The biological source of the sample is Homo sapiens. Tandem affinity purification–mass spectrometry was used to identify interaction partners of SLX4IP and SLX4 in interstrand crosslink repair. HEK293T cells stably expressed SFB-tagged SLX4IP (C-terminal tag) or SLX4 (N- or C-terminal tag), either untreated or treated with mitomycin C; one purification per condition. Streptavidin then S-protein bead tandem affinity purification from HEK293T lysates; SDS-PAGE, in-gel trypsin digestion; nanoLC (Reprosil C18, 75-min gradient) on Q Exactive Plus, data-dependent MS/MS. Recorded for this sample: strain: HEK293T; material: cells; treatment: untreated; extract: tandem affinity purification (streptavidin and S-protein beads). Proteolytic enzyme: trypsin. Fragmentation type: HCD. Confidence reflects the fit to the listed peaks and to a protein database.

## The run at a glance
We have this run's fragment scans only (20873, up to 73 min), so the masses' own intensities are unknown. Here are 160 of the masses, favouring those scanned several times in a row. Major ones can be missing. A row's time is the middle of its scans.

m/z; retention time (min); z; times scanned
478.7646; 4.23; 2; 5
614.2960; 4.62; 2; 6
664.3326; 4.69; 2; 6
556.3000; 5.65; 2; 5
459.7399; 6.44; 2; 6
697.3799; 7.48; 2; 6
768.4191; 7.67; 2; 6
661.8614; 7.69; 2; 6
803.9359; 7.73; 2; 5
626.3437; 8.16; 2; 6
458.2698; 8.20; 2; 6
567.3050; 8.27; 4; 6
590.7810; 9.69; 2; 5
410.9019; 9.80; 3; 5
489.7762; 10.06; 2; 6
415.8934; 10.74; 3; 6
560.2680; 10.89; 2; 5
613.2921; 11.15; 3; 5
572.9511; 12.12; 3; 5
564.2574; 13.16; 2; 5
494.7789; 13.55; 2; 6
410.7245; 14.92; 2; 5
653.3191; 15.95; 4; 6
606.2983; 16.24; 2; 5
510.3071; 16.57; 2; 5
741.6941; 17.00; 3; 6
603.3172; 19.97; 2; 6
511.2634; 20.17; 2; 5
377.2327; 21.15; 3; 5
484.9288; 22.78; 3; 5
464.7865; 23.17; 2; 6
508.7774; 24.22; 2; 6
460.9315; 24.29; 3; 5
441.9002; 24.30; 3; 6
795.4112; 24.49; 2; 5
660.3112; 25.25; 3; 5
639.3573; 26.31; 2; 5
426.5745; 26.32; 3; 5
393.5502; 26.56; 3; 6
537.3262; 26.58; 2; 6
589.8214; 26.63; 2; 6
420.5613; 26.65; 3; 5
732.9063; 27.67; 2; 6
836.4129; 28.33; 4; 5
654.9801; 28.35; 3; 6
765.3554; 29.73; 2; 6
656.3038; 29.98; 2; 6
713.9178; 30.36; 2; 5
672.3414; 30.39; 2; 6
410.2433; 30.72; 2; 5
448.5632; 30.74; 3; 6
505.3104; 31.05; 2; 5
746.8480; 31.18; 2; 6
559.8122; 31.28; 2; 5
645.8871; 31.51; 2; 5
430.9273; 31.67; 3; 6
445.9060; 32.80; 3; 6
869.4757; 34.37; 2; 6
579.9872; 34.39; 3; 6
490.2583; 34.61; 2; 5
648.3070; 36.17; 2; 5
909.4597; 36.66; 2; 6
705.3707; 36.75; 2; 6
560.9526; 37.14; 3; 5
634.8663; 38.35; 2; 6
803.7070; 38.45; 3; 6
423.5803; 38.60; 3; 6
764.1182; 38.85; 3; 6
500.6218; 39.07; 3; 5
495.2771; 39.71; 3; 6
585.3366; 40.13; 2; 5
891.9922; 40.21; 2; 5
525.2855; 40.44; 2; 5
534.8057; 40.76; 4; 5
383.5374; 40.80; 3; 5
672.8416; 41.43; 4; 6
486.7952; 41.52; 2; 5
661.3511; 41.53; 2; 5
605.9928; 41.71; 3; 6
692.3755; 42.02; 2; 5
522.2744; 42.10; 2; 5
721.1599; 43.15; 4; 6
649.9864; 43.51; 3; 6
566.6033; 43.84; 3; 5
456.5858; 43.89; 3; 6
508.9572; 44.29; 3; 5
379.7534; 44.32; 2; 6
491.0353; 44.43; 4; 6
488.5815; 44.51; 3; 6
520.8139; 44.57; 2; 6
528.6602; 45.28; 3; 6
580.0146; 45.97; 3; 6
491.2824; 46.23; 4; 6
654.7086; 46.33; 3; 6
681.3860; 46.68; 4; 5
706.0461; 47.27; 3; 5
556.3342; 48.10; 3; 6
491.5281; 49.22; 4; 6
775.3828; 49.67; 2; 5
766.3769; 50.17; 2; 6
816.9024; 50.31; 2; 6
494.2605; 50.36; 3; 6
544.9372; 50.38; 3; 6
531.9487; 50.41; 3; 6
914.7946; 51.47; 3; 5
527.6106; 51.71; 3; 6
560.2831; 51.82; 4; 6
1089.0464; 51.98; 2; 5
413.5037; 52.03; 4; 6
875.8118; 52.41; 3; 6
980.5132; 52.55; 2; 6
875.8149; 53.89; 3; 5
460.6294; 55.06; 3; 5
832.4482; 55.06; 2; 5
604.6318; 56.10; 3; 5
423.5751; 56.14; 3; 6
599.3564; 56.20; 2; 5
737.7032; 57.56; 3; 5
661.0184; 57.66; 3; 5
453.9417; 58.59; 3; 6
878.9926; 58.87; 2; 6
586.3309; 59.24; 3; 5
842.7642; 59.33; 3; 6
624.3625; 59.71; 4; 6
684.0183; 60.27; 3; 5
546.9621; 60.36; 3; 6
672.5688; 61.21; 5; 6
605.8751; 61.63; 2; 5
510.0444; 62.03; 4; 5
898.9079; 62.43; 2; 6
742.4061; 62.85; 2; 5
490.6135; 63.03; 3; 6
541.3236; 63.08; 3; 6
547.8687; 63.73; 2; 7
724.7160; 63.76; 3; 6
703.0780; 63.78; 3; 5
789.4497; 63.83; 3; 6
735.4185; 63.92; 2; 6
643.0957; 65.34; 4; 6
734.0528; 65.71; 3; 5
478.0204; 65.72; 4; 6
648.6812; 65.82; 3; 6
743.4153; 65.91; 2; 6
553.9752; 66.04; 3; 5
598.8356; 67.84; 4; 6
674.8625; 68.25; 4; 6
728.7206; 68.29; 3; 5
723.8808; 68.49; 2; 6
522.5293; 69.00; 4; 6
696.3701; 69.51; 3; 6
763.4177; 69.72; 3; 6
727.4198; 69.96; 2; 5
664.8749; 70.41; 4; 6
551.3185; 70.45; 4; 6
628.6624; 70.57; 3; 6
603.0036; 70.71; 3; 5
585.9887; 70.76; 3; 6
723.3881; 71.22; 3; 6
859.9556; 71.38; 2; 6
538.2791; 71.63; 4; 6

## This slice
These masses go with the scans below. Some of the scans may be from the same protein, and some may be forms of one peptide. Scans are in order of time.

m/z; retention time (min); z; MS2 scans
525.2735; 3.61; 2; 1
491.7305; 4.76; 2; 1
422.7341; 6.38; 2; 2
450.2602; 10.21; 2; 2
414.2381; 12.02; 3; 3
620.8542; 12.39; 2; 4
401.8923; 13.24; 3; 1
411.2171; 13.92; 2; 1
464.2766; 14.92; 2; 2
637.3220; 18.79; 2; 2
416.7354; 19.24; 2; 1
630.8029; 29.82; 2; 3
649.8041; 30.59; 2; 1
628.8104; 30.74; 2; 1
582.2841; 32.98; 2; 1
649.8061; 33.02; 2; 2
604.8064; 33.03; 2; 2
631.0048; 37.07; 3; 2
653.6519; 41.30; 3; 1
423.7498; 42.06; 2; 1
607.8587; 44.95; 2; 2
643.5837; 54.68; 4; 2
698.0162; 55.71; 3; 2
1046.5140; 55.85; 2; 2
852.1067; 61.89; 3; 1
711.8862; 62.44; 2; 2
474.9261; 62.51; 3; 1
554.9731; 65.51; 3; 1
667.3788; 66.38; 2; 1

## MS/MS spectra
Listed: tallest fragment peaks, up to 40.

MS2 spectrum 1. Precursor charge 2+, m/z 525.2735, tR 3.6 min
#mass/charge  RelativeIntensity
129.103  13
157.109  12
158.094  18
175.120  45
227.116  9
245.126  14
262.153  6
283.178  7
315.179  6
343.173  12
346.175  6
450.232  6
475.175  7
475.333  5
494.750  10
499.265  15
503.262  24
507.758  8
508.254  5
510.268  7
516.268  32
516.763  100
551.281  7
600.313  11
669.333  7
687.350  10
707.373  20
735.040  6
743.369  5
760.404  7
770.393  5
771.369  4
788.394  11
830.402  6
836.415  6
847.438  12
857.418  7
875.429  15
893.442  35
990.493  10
Peak annotations: y(1) (175.120); y(2) (262.153); y(4) (450.232); y(5) (551.281); y(7) (707.373); y(8) (836.415); y(9) (893.442); b(3) (343.173); b(5) (499.265); b(6) (600.313); b(7) (687.350); b(8) (788.394); b(9) (875.429); y(1)-H2O (157.109); y(1)-NH3 (158.094); y(2)-NH3 (245.126); y(3)-NH3 (346.175); b(7)-H2O (669.333); b(8)-H2O (770.393); b(8)-NH3 (771.369); b(9)-H2O (857.418); a(3) (315.179); a(8) (760.404); parent-H2O^2 (516.268); parent-NH3^2 (516.763)
Top candidate: RGEGVTSTSR
ID confidence: confident
Next best: -
Source protein: Structure-specific endonuclease subunit EME1 (EME1, Q96AY2)

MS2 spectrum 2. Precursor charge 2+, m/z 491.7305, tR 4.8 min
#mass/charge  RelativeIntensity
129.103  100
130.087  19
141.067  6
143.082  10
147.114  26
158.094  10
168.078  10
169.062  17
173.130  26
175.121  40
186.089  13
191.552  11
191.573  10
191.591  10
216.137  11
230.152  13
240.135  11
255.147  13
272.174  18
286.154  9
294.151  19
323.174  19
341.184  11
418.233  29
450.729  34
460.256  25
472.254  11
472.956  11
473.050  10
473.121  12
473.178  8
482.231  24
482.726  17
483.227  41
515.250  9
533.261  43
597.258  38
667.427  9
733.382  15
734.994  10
Peak annotations: y(1) (147.114); y(2) (294.151); y(4) (482.231); y(5) (597.258); b(2) (186.089); y(1)-H2O (129.103); y(1)-NH3 (130.087); y(2)-CH4SO (230.152); y(4)-CH4SO (418.233); y(5)-CH4SO (533.261); y(7)-CH4SO (733.382); b(2)-H2O (168.078); b(2)-NH3 (169.062); b(5)-H2O (483.227); a(2) (158.094); parent-H2O^2 (482.726)
Top candidate: QGSLDSTM[+15.9949]K
ID confidence: probable
Next best: -
Source protein: Structure-specific endonuclease subunit EME1 (EME1, Q96AY2)

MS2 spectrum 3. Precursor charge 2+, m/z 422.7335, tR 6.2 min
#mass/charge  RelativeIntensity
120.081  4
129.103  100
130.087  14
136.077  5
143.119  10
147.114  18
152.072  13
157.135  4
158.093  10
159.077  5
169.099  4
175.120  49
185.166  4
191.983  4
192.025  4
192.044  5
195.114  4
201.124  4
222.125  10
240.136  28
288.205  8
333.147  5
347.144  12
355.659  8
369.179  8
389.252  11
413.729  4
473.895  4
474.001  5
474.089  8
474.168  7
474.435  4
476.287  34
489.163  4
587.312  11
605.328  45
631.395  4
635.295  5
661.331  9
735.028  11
Peak annotations: y(1) (175.120); y(2) (288.205); y(3) (389.252); y(4) (476.287); y(5) (605.328); b(2) (240.136); b(3) (369.179); y(1)-NH3 (158.093); b(2)-H2O (222.125); parent-H2O^2 (413.729)
Top candidate: [-17.0265]-QKESTLR
ID confidence: confident
Next best: -
Source protein: Structure-specific endonuclease subunit EME1 (EME1, Q96AY2)

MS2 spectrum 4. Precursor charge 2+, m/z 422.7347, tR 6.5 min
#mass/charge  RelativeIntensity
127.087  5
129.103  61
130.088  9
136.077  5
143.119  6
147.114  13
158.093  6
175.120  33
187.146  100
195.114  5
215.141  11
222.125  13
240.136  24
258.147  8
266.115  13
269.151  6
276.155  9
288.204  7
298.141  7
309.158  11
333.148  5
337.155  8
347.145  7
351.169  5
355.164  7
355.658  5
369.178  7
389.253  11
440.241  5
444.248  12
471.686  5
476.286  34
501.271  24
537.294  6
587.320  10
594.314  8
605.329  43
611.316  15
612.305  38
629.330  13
The same precursor as scan 3 and at about the same time. Shared peaks include that scan's b(2), b(3), y(1), y(2), y(3), y(4) and y(5).
Peak annotations: y(1) (175.120); y(2) (288.204); y(3) (389.253); y(4) (476.286); y(5) (605.329); b(2) (240.136); b(3) (369.178); y(1)-NH3 (158.093); y(5)-H2O (587.320); b(2)-H2O (222.125); b(3)-H2O (351.169)
Top candidate: [-17.0265]-QKESTLR
ID confidence: confident
Next best: -
Source protein: Structure-specific endonuclease subunit EME1 (EME1, Q96AY2)

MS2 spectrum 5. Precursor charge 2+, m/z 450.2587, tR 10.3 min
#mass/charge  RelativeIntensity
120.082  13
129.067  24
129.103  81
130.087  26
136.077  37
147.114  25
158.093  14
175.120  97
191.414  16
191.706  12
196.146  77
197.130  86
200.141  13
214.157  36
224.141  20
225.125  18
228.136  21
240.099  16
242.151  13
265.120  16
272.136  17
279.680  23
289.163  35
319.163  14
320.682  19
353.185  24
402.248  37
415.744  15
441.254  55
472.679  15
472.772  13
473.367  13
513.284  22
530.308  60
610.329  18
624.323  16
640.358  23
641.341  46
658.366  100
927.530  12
Peak annotations: y(1) (175.120); y(2) (289.163); y(3) (402.248); y(4) (530.308); y(5) (658.366); b(2) (242.151); y(1)-NH3 (158.093); y(2)-NH3 (272.136); y(4)-NH3 (513.284); y(5)-NH3 (641.341); b(2)-H2O (224.141); b(2)-NH3 (225.125); b(3)-NH3 (353.185); a(2) (214.157); parent-H2O^2 (441.254); int(LN-CO) (200.141); int(LN) (228.136)
Top candidate: QIQQLNR
ID confidence: confident
Next best: -
Source protein: Structure-specific endonuclease subunit EME1 (EME1, Q96AY2)

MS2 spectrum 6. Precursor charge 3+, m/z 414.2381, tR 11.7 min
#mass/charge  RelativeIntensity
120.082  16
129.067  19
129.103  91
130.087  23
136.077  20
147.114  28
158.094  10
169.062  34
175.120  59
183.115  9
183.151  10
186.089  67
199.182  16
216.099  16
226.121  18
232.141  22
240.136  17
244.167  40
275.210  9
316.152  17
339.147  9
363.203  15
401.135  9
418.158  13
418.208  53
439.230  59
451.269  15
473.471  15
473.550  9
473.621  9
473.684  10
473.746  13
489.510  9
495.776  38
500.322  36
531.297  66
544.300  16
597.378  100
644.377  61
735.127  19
Peak annotations: y(1) (147.114); y(2) (275.210); y(4) (500.322); y(5) (597.378); b(2) (216.099); b(4) (418.158); y(1)-H2O (129.103); y(1)-NH3 (130.087); b(4)-NH3 (401.135); int(SDI) (316.152); int(PPQK) (451.269)
Top candidate: TNSDILPPQKK
ID confidence: confident
Next best: -
Source protein: Structure-specific endonuclease subunit EME1 (EME1, Q96AY2)

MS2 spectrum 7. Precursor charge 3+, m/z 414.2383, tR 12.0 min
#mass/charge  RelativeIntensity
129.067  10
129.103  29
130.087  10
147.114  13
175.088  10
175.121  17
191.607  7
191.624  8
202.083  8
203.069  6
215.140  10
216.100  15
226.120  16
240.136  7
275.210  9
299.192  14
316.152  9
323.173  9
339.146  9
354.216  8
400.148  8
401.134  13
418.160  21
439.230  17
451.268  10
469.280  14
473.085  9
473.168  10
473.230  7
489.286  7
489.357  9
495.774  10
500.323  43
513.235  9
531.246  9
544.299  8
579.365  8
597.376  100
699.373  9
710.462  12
Same precursor as scan 6 and at about the same time. Shared peaks include scan 6's b(2), b(4), y(1), y(2), y(4) and y(5).
Peak annotations: y(1) (147.114); y(2) (275.210); y(4) (500.323); y(5) (597.376); y(5)^2 (299.192); y(6) (710.462); b(2) (216.100); b(4) (418.160); b(5) (531.246); y(1)-H2O (129.103); y(1)-NH3 (130.087); b(4)-H2O (400.148); b(4)-NH3 (401.134); b(5)-H2O (513.235); int(NS) (202.083); int(SD) (203.069); int(PQ) (226.120); int(SDI) (316.152); int(PPQ) (323.173); int(PQK) (354.216); int(PPQK) (451.268)
Top candidate: TNSDILPPQKK
ID confidence: confident
Next best: -
Source protein: Structure-specific endonuclease subunit EME1 (EME1, Q96AY2)

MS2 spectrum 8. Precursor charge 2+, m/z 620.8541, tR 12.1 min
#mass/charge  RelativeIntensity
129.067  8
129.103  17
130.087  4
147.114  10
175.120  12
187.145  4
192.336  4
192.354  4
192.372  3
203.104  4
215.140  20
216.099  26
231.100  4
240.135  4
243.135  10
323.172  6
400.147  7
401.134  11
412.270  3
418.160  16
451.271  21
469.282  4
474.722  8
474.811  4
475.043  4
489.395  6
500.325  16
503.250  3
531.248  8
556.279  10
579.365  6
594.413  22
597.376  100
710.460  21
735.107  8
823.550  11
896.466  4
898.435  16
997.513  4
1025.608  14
The same neutral mass as scan 7, in a different charge state and at about the same time. Recurring here: that scan's b(2), b(4), b(5), y(1), y(4), y(5) and y(6).
Peak annotations: y(1) (147.114); y(4) (500.325); y(5) (597.376); y(6) (710.460); y(7) (823.550); y(9) (1025.608); b(2) (216.099); b(4) (418.160); b(5) (531.248); y(1)-H2O (129.103); y(1)-NH3 (130.087); b(4)-H2O (400.147); b(4)-NH3 (401.134); a(5) (503.250); int(PPQ) (323.172); int(PPQK) (451.271)
Top candidate: TNSDILPPQKK
ID confidence: confident
Next best: -
Source protein: Structure-specific endonuclease subunit EME1 (EME1, Q96AY2)

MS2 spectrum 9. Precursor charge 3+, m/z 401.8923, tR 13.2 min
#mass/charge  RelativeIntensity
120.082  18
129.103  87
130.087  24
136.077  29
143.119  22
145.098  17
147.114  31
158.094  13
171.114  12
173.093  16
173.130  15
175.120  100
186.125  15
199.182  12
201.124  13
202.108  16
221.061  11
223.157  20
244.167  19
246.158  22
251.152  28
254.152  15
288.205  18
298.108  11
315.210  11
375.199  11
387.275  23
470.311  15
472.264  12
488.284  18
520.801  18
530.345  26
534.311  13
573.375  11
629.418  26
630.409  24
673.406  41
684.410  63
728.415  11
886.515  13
Peak annotations: y(1) (175.120); y(2) (246.158); y(3) (375.199); y(4) (488.284); y(6) (673.406); y(8) (886.515); b(2) (171.114); y(1)-NH3 (158.094); b(3)-CH4SO (254.152); a(2) (143.119)
Top candidate: VAM[+15.9949]NVGKLEAR
ID confidence: confident
Next best: -
Source protein: General transcription factor 3C polypeptide 1 (GTF3C1, Q12789)

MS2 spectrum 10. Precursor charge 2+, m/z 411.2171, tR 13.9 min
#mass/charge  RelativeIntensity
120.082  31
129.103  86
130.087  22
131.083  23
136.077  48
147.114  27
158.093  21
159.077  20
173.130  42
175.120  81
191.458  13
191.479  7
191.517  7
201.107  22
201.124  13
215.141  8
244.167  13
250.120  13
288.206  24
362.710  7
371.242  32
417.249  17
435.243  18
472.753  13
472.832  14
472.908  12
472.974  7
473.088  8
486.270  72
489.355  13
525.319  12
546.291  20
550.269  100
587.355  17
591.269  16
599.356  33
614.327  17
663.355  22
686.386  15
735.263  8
Peak annotations: y(1) (175.120); y(2) (288.206); y(3) (435.243); y(4) (550.269); y(5) (663.355); b(2) (159.077); y(1)-NH3 (158.093); y(3)-CH4SO (371.242); y(4)-CH4SO (486.270); y(5)-CH4SO (599.356); y(6)-CH4SO (686.386); a(2) (131.083); a(3) (244.167)
Top candidate: ASIN[+0.9840]M[+15.9949]LR
ID confidence: confident
Next best: -
Source protein: Large ribosomal subunit protein uL30 (RPL7, P18124)

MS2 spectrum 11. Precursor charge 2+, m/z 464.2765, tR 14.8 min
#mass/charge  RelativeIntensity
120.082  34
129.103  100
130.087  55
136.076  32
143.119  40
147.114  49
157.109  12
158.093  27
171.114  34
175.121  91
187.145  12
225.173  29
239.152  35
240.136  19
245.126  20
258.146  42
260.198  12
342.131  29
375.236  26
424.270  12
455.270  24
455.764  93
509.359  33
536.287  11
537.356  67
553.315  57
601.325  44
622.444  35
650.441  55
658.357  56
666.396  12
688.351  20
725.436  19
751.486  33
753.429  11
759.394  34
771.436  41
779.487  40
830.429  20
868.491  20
Peak annotations: y(1) (175.121); y(3) (375.236); y(5) (601.325); y(6) (658.357); y(7) (771.436); b(4) (424.270); b(5) (553.315); b(6) (666.396); b(7) (753.429); y(1)-H2O (157.109); y(1)-NH3 (158.093); y(2)-NH3 (245.126); b(5)-NH3 (536.287); a(7) (725.436); parent-H2O^2 (455.270); parent-NH3^2 (455.764)
Top candidate: RIGPELSR
ID confidence: confident
Next best: -
Source protein: Structure-specific endonuclease subunit EME1 (EME1, Q96AY2)

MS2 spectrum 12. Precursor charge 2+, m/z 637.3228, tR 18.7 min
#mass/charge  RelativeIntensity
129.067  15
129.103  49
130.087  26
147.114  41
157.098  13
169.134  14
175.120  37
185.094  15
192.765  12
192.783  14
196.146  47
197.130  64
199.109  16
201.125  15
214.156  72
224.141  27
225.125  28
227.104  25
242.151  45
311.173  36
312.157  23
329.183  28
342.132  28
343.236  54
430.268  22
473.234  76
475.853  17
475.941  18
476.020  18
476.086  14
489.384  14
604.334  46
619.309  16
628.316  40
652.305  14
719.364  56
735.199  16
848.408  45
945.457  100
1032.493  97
Peak annotations: y(1) (147.114); y(3) (343.236); y(4) (430.268); y(6) (604.334); y(7) (719.364); y(8) (848.408); y(9) (945.457); y(9)^2 (473.234); y(10) (1032.493); b(2) (242.151); b(3) (329.183); y(1)-H2O (129.103); y(1)-NH3 (130.087); b(2)-H2O (224.141); b(2)-NH3 (225.125); b(3)-H2O (311.173); b(3)-NH3 (312.157); b(6)-H2O (652.305); a(2) (214.156); parent-H2O^2 (628.316); int(SP-CO) (157.098); int(PV-CO) (169.134); int(SP) (185.094); int(PV) (197.130); int(PE-CO) (199.109); int(LS) (201.125); int(PE) (227.104); int(PED) (342.132)
Top candidate: QLSPEDSSSPVK
ID confidence: confident
Next best: -
Source protein: Structure-specific endonuclease subunit EME1 (EME1, Q96AY2)

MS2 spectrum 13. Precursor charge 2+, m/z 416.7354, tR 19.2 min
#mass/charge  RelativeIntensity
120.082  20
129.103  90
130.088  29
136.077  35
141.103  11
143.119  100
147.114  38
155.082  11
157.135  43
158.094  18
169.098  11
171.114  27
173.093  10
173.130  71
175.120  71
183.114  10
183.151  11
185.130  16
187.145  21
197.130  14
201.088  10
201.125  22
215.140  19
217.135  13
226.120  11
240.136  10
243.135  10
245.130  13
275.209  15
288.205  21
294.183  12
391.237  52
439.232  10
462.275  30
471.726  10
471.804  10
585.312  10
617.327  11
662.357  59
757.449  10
Peak annotations: y(1) (147.114); y(2) (294.183); y(3) (391.237); y(4) (462.275); y(6) (662.357); b(2) (171.114); y(1)-H2O (129.103); y(1)-NH3 (130.088); a(2) (143.119); F immonium (120.082)
Top candidate: AVAEAPFK
ID confidence: confident
Next best: -
Source protein: Structure-specific endonuclease subunit EME1 (EME1, Q96AY2)

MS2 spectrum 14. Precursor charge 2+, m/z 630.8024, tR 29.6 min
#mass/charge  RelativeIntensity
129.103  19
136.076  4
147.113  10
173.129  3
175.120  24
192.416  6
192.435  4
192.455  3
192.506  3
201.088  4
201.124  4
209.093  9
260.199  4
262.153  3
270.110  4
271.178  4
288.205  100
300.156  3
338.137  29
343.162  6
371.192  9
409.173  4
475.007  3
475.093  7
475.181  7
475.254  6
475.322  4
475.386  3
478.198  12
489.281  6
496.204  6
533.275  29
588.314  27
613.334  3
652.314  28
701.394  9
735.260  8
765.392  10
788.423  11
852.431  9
Peak annotations: y(1) (175.120); y(2) (262.153); y(6) (652.314); y(7) (765.392); y(8) (852.431); b(2) (209.093); b(3) (338.137); b(4) (409.173); b(5) (496.204); y(6)-CH4SO (588.314); y(7)-CH4SO (701.394); b(5)-H2O (478.198)
Top candidate: [-17.0265]-QPEASIGSM[+15.9949]VSR
ID confidence: confident
Next best: -
Source protein: Structure-specific endonuclease subunit EME1 (EME1, Q96AY2)

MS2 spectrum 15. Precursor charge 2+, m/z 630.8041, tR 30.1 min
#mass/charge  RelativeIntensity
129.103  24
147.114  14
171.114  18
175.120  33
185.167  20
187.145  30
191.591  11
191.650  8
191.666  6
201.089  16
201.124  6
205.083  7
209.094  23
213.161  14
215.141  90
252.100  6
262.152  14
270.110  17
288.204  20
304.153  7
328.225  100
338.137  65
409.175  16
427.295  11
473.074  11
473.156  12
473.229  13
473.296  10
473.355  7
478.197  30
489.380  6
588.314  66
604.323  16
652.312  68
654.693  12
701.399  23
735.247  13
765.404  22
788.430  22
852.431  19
The same precursor as scan 14. The peaks in common include scan 14's b(2), b(3), b(4), y(1), y(2), y(6), y(7) and y(8).
Peak annotations: y(1) (175.120); y(2) (262.152); y(6) (652.312); y(7) (765.404); y(8) (852.431); b(2) (209.094); b(3) (338.137); b(4) (409.175); y(6)-CH4SO (588.314); y(7)-CH4SO (701.399); y(8)-CH4SO (788.430); b(5)-H2O (478.197)
Top candidate: [-17.0265]-QPEASIGSM[+15.9949]VSR
ID confidence: confident
Next best: -
Source protein: Structure-specific endonuclease subunit EME1 (EME1, Q96AY2)

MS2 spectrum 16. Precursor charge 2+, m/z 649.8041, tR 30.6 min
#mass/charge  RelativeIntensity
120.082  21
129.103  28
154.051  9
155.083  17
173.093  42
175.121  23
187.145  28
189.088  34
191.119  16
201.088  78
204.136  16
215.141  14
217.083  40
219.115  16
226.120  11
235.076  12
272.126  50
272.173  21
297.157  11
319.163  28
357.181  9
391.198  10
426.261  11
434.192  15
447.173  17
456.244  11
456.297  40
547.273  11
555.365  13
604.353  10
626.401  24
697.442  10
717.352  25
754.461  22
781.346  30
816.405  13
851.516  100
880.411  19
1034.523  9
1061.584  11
Peak annotations: y(2) (204.136); y(3) (319.163); y(4) (434.192); y(5) (547.273); y(7) (781.346); y(8) (880.411); b(2) (201.088); b(3) (272.126); y(1)-H2O (129.103); y(10)-CH4SO (1034.523); a(2) (173.093); F immonium (120.082)
Top candidate: AEAFVSM[+15.9949]IDN[+0.9840]GK
ID confidence: confident
Next best: -
Source protein: Structure-specific endonuclease subunit EME1 (EME1, Q96AY2)

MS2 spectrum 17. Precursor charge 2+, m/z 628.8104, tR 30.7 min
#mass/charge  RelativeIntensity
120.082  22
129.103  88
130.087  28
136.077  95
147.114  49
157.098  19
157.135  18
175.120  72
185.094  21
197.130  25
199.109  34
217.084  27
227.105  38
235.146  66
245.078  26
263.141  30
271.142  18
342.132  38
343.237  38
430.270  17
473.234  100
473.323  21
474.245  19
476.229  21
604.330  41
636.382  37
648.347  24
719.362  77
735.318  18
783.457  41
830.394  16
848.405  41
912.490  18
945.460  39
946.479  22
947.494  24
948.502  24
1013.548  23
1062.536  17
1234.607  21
Against scan 12, this peptide measures about 17.02 Da lighter. Recurring here: scan 12's y(1), y(3), y(4), y(6), y(7), y(8), y(9) and y(9)^2.
Peak annotations: y(1) (147.114); y(3) (343.237); y(4) (430.270); y(6) (604.330); y(7) (719.362); y(8) (848.405); y(9) (945.460); y(9)^2 (473.234); y(1)-H2O (129.103); y(1)-NH3 (130.087); y(8)-H2O (830.394); a(2) (197.130); int(PED) (342.132)
Top candidate: [-17.0265]-QLSPEDSSSPVK
ID confidence: confident
Next best: -
Source protein: Structure-specific endonuclease subunit EME1 (EME1, Q96AY2)

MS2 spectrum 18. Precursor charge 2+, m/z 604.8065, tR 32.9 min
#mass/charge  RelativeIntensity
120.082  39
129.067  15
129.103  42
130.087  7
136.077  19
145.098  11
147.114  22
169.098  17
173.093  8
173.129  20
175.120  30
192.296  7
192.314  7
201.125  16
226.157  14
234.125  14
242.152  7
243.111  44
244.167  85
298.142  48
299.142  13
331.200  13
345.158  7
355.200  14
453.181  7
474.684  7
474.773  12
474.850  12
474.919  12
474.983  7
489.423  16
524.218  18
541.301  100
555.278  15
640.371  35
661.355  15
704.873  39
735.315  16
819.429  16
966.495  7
Peak annotations: no ion series assigned
Top candidate: unassigned

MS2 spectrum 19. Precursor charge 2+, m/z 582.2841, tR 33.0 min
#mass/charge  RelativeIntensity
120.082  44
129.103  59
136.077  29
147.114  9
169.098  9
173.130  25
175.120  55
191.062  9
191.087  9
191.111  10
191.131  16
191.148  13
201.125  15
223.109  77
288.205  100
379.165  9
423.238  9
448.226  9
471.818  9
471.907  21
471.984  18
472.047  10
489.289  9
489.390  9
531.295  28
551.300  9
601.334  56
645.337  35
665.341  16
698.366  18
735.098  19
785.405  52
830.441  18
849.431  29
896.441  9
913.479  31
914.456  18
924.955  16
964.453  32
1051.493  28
Peak annotations: y(1) (175.120); y(3) (423.238); y(4) (551.300); y(5) (698.366); y(6) (785.405); b(3) (379.165); y(7)-NH3 (896.441); y(7)-H2O^2 (448.226); a(2) (223.109); F immonium (120.082); Y immonium (136.077)
Top candidate: SYQSFQTFR
ID confidence: probable
Next best: -
Source protein: General transcription factor 3C polypeptide 1 (GTF3C1, Q12789)
Likely also present: LSDGFNGADLR [z=2] - b(2) (201.125); y(2) (288.205); y(5) (531.295); y(6) (645.337); y(8) (849.431); y(9) (964.453); y(10) (1051.493)

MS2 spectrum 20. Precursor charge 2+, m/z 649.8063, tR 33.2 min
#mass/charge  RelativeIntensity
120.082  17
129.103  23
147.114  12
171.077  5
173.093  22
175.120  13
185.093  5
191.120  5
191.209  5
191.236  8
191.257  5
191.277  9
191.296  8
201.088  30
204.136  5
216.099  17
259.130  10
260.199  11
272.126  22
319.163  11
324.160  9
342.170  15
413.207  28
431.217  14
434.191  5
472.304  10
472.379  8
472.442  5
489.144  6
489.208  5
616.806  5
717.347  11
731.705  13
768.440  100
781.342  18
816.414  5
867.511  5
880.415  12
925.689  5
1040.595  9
The same precursor as scan 16, but 3 min later. Recurring here: scan 16's b(2), b(3), y(2), y(3), y(4), y(7) and y(8).
Peak annotations: y(1) (147.114); y(2) (204.136); y(3) (319.163); y(4) (434.191); y(7) (781.342); y(8) (880.415); b(2) (201.088); b(3) (272.126); y(1)-H2O (129.103); y(7)-CH4SO (717.347); y(8)-CH4SO (816.414); a(2) (173.093); F immonium (120.082)
Top candidate: AEAFVSM[+15.9949]IDN[+0.9840]GK
ID confidence: confident
Next best: -
Source protein: Structure-specific endonuclease subunit EME1 (EME1, Q96AY2)

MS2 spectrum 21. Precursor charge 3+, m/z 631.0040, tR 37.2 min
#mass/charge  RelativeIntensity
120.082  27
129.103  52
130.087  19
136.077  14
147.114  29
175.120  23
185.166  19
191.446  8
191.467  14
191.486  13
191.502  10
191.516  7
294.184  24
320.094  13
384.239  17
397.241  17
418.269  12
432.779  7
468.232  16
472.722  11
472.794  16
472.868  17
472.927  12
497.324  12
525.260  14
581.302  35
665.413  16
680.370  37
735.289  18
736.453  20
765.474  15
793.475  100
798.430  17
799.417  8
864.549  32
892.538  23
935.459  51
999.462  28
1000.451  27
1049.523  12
Peak annotations: y(1) (147.114); y(4) (418.269); y(5) (581.302); y(6) (680.370); y(9) (999.462); b(3) (384.239); b(4) (497.324); b(6) (665.413); b(7) (736.453); b(8) (793.475); b(8)^2 (397.241); b(9) (892.538); y(1)-H2O (129.103); y(1)-NH3 (130.087); y(9)-CH4SO (935.459); a(9) (864.549); int(GDM[+15.9949]) (320.094)
Top candidate: LNRLPAAGVGDM[+15.9949]VM[+31.9898]ATVK
ID confidence: probable
Next best: -
Source protein: Large ribosomal subunit protein uL14 (RPL23, P62829)

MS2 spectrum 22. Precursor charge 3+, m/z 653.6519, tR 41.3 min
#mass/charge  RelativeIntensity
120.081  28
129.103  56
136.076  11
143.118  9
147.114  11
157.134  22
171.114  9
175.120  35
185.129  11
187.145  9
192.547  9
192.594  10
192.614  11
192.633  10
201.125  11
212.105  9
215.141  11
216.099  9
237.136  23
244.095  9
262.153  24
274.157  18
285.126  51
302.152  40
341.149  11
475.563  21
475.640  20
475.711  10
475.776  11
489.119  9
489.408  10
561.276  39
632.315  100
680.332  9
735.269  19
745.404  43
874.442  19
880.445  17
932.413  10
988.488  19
Peak annotations: y(1) (175.120); y(2) (262.153); y(5) (561.276); y(6) (632.315); y(7) (745.404); y(8) (874.442); y(9) (988.488); b(2) (302.152); a(2) (274.157); int(IA-CO) (157.134); int(IA) (185.129); int(PN) (212.105); int(TN) (216.099); int(NE) (244.095); int(PNE) (341.149)
Top candidate: VW[+15.9949]LDPNETNEIANANSR
ID confidence: likely
Next best: -
Source protein: Large ribosomal subunit protein eL19 (RPL19, P84098), if the peptide is right

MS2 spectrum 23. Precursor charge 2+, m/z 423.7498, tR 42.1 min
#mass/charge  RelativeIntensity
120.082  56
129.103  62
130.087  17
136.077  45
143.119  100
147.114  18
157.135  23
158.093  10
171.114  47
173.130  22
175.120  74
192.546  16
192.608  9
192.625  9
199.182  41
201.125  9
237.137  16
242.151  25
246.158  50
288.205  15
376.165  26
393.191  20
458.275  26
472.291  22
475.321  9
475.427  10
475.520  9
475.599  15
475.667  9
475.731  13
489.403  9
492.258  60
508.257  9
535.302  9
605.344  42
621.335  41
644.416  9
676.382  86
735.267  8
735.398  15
Peak annotations: y(1) (175.120); y(2) (393.191); y(3) (492.258); y(4) (605.344); y(5) (676.382); b(2) (171.114); b(3) (242.151); y(1)-NH3 (158.093); y(2)-NH3 (376.165); a(2) (143.119)
Top candidate: GLALVW[+31.9898]R
ID confidence: probable
Next best: -
Source protein: Structure-specific endonuclease subunit EME1 (EME1, Q96AY2)

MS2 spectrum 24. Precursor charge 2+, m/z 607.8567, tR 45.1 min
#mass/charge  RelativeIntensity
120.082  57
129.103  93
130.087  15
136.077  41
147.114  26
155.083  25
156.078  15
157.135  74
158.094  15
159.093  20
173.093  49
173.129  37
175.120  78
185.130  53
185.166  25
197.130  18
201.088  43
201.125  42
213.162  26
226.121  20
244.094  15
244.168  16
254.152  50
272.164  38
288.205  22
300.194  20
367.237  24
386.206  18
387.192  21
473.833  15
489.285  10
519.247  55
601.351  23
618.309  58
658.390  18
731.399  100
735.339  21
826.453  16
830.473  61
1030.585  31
Peak annotations: y(1) (147.114); y(4) (519.247); y(5) (618.309); y(6) (731.399); y(7) (830.473); y(9) (1030.585); b(2) (185.130); b(3) (272.164); y(1)-H2O (129.103); y(1)-NH3 (130.087); y(3)-H2O (386.206); y(3)-NH3 (387.192); b(3)-H2O (254.152); b(4)-H2O (367.237); a(2) (157.135); a(3) (244.168); int(LS-CO) (173.129); int(LV-CO) (185.166); int(LS) (201.125); int(LV) (213.162); int(DQ) (244.094); int(SLV) (300.194)
Top candidate: ALSLVIVDQEK
ID confidence: confident
Next best: -
Source protein: Structure-specific endonuclease subunit EME1 (EME1, Q96AY2)

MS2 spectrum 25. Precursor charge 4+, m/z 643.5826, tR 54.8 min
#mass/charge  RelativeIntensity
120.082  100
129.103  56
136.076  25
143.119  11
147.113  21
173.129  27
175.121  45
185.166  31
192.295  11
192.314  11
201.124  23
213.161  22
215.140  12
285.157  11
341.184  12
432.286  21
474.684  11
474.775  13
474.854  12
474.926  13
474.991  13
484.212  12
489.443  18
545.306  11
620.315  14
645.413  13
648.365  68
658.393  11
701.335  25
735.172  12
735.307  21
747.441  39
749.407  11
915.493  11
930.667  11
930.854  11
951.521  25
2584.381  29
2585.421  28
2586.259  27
Peak annotations: y(1) (147.113); y(4) (432.286); y(6) (648.365); y(9) (951.521); y(1)-H2O (129.103); y(2)-NH3 (201.124); b(5)-NH3 (484.212); F immonium (120.082)
Top candidate: QGSLDSTM[+15.9949]KGKETLQGFVTDITAK
ID confidence: possible
Next best: -
Source protein: Structure-specific endonuclease subunit EME1 (EME1, Q96AY2), if the peptide is right

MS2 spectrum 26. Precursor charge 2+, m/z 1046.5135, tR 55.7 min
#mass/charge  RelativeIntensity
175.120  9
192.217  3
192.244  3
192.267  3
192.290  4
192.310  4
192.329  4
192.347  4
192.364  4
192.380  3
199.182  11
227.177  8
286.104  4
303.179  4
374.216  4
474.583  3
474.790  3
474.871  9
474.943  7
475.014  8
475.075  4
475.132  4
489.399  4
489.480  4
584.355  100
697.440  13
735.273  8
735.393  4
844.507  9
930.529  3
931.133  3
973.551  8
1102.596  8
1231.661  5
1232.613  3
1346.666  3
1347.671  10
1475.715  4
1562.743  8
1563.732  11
Peak annotations: y(1) (175.120); y(2) (303.179); y(3) (374.216); y(5) (584.355); y(6) (697.440); y(7) (844.507); y(8) (973.551); y(9) (1102.596); y(11) (1346.666); y(12) (1475.715); y(13) (1562.743); b(2) (227.177); a(2) (199.182)
Top candidate: LLSSESEDEEEFIPLAQR
ID confidence: confident
Next best: -
Source protein: Structure-specific endonuclease subunit EME1 (EME1, Q96AY2)

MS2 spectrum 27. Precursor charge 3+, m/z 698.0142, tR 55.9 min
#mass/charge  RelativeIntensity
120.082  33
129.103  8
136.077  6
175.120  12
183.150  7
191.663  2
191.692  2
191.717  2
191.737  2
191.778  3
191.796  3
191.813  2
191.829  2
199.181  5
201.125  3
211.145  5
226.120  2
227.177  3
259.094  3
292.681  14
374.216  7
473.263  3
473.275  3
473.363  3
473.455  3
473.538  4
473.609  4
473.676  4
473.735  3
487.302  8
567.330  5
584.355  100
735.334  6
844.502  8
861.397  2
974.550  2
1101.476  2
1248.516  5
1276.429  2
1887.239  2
The same neutral mass as scan 26, at another charge and at about the same time. Shared peaks include that scan's b(2), y(1), y(3), y(5) and y(7).
Peak annotations: y(1) (175.120); y(3) (374.216); y(4) (487.302); y(5) (584.355); y(5)^2 (292.681); y(7) (844.502); b(2) (227.177); b(11) (1248.516); y(5)-NH3 (567.330); a(2) (199.181); int(IP-CO) (183.150); int(LS) (201.125); int(IP) (211.145); int(EE) (259.094); F immonium (120.082)
Top candidate: LLSSESEDEEEFIPLAQR
ID confidence: probable
Next best: -
Source protein: Structure-specific endonuclease subunit EME1 (EME1, Q96AY2)

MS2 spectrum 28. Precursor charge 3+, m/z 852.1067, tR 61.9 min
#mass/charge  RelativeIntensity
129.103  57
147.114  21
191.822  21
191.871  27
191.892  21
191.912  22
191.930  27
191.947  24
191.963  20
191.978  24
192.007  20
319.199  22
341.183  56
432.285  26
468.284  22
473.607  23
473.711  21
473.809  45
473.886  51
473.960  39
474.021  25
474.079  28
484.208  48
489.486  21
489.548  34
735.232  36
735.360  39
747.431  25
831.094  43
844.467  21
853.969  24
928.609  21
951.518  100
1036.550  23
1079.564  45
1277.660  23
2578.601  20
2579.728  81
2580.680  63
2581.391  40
Peak annotations: y(1) (147.114); y(3) (319.199); y(4) (432.285); y(7) (747.431); y(9) (951.518); b(5) (484.208); y(1)-H2O (129.103)
Top candidate: [-17.0265]-QGSLDSTM[+15.9949]KGKETLQGFVTDITAK
ID confidence: probable
Next best: -
Source protein: Structure-specific endonuclease subunit EME1 (EME1, Q96AY2)

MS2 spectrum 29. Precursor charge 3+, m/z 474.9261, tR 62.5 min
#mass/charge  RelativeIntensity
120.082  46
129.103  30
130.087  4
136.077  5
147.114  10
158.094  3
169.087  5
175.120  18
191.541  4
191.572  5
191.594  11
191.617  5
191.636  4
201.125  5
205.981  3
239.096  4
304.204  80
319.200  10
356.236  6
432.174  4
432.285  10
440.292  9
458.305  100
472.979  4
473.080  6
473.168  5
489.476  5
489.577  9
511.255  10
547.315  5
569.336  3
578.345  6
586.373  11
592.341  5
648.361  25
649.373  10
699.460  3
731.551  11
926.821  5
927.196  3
Relative to scan 28, the neutral mass is about 1131.54 Da lighter. The peaks in common include that scan's y(1), y(3) and y(4).
Peak annotations: y(1) (147.114); y(3) (319.200); y(4) (432.285); y(5) (547.315); y(6) (648.361); y(1)-H2O (129.103); y(1)-NH3 (130.087); y(2)-NH3 (201.125); b(5)-H2O (511.255); F immonium (120.082)
Top candidate: ETLQGFVTDITAK
ID confidence: probable
Next best: -
Source protein: Structure-specific endonuclease subunit EME1 (EME1, Q96AY2)

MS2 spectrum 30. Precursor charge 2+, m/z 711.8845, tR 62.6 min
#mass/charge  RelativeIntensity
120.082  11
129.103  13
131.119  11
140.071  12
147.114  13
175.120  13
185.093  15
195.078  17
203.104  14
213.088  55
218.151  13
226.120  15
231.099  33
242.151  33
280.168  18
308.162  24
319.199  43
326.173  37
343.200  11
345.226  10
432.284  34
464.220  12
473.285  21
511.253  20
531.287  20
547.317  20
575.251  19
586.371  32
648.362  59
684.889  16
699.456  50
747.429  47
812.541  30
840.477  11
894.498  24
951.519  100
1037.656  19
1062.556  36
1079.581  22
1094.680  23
The same neutral mass as scan 29, at another charge and at about the same time. The peaks in common include that scan's y(1), y(3), y(4), y(5) and y(6).
Peak annotations: y(1) (147.114); y(2) (218.151); y(3) (319.199); y(4) (432.284); y(5) (547.317); y(6) (648.362); y(7) (747.429); y(8) (894.498); y(9) (951.519); y(10) (1079.581); b(2) (231.099); y(1)-H2O (129.103); y(10)-NH3 (1062.556); y(10)-H2O^2 (531.287); b(2)-H2O (213.088); b(3)-H2O (326.173); b(5)-H2O (511.253); a(2) (203.104); int(LQ) (242.151); int(TLQ) (343.200); F immonium (120.082)
Top candidate: ETLQGFVTDITAK
ID confidence: confident
Next best: -
Source protein: Structure-specific endonuclease subunit EME1 (EME1, Q96AY2)

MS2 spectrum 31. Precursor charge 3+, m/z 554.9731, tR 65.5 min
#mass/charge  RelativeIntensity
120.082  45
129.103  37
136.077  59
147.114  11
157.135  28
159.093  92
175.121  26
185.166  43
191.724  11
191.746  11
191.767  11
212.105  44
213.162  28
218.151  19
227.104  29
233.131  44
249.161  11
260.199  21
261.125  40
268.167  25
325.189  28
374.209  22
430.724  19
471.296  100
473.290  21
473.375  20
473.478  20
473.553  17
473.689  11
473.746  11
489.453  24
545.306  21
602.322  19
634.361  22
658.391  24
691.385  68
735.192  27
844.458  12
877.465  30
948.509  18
Peak annotations: y(1) (147.114); y(2) (260.199); y(4) (471.296); y(5) (634.361); y(6) (691.385); y(7) (877.465); y(8) (948.509); b(2) (213.162); b(5) (602.322); y(1)-H2O (129.103); y(7)-NH3^2 (430.724); a(2) (185.166); int(PN) (212.105); int(EP) (227.104); int(PY-CO) (233.131); int(PY) (261.125); int(PNL) (325.189); int(PYI) (374.209); Y immonium (136.077); W immonium (159.093)
Top candidate: IVEPYIAWGYPNLK
ID confidence: confident
Next best: -
Source protein: Large ribosomal subunit protein uL30 (RPL7, P18124)

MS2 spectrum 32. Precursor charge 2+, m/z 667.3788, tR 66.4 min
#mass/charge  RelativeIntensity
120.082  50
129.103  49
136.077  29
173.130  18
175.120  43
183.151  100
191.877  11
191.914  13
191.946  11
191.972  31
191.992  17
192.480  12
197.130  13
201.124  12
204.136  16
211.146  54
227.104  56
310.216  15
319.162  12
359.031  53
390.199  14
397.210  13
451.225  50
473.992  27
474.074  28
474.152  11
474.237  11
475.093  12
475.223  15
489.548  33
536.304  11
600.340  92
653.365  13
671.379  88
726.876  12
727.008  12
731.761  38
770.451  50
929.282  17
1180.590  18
Peak annotations: y(2) (204.136); y(3) (319.162); y(4) (390.199); y(6) (600.340); y(7) (671.379); y(8) (770.451); b(4) (451.225); y(1)-H2O (129.103); y(7)-H2O (653.365); a(2) (197.130); int(PLV) (310.216); int(PLAD) (397.210)
Top candidate: [-17.0265]-QLEPLVAPLADGK
ID confidence: confident
Next best: -
Source protein: Vam6/Vps39-like protein (VPS39, Q96JC1)

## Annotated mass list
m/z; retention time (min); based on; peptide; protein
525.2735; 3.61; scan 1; RGEGVTSTSR; EME1
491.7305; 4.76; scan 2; QGSLDSTM[+15.9949]K; EME1
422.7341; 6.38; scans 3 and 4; [-17.0265]-QKESTLR; EME1
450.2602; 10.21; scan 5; QIQQLNR; EME1
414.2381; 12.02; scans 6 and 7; TNSDILPPQKK; EME1
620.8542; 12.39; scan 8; TNSDILPPQKK; EME1
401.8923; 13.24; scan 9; VAM[+15.9949]NVGKLEAR; GTF3C1
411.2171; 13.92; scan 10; ASIN[+0.9840]M[+15.9949]LR; RPL7
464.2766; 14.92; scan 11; RIGPELSR; EME1
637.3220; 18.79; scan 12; QLSPEDSSSPVK; EME1
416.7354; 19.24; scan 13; AVAEAPFK; EME1
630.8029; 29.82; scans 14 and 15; [-17.0265]-QPEASIGSM[+15.9949]VSR; EME1
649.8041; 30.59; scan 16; AEAFVSM[+15.9949]IDN[+0.9840]GK; EME1
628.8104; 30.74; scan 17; [-17.0265]-QLSPEDSSSPVK; EME1
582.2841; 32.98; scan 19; SYQSFQTFR; GTF3C1
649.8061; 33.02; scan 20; AEAFVSM[+15.9949]IDN[+0.9840]GK; EME1
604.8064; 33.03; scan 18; unlabelled; -
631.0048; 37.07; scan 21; LNRLPAAGVGDM[+15.9949]VM[+31.9898]ATVK; RPL23
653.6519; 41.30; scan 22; VW[+15.9949]LDPNETNEIANANSR (uncertain); RPL19, if the peptide is right
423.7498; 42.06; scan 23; GLALVW[+31.9898]R; EME1
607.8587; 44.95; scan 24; ALSLVIVDQEK; EME1
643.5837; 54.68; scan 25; QGSLDSTM[+15.9949]KGKETLQGFVTDITAK (uncertain); EME1, if the peptide is right
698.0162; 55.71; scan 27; LLSSESEDEEEFIPLAQR; EME1
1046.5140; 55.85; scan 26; LLSSESEDEEEFIPLAQR; EME1
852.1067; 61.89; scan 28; [-17.0265]-QGSLDSTM[+15.9949]KGKETLQGFVTDITAK; EME1
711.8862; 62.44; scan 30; ETLQGFVTDITAK; EME1
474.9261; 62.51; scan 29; ETLQGFVTDITAK; EME1
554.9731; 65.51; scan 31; IVEPYIAWGYPNLK; RPL7
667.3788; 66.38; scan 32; [-17.0265]-QLEPLVAPLADGK; VPS39

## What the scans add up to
- Scans 1, 2, 3, 4, 5, 6, 7, 8, 11, 12, 13, 14, 15, 16, 17, 20, 23, 24, 26, 27, 28, 29 and 30: 15 peptides of Structure-specific endonuclease subunit EME1 (EME1, Q96AY2). These scans cover residues 82-99, 109-120, 188-198, 221-227, 318-353, 358-368, 394-405, 442-449, 477-483, 485-491 and 534-551 of its 570 residues. Scan 25 may belong here too.
- Scans 9 and 19: 2 peptides of General transcription factor 3C polypeptide 1 (GTF3C1, Q12789). These scans cover residues 391-401 and 1446-1454 of its 2109 residues.
- Scans 10 and 31: 2 peptides of Large ribosomal subunit protein uL30 (RPL7, P18124). These scans cover residues 128-148 of its 248 residues.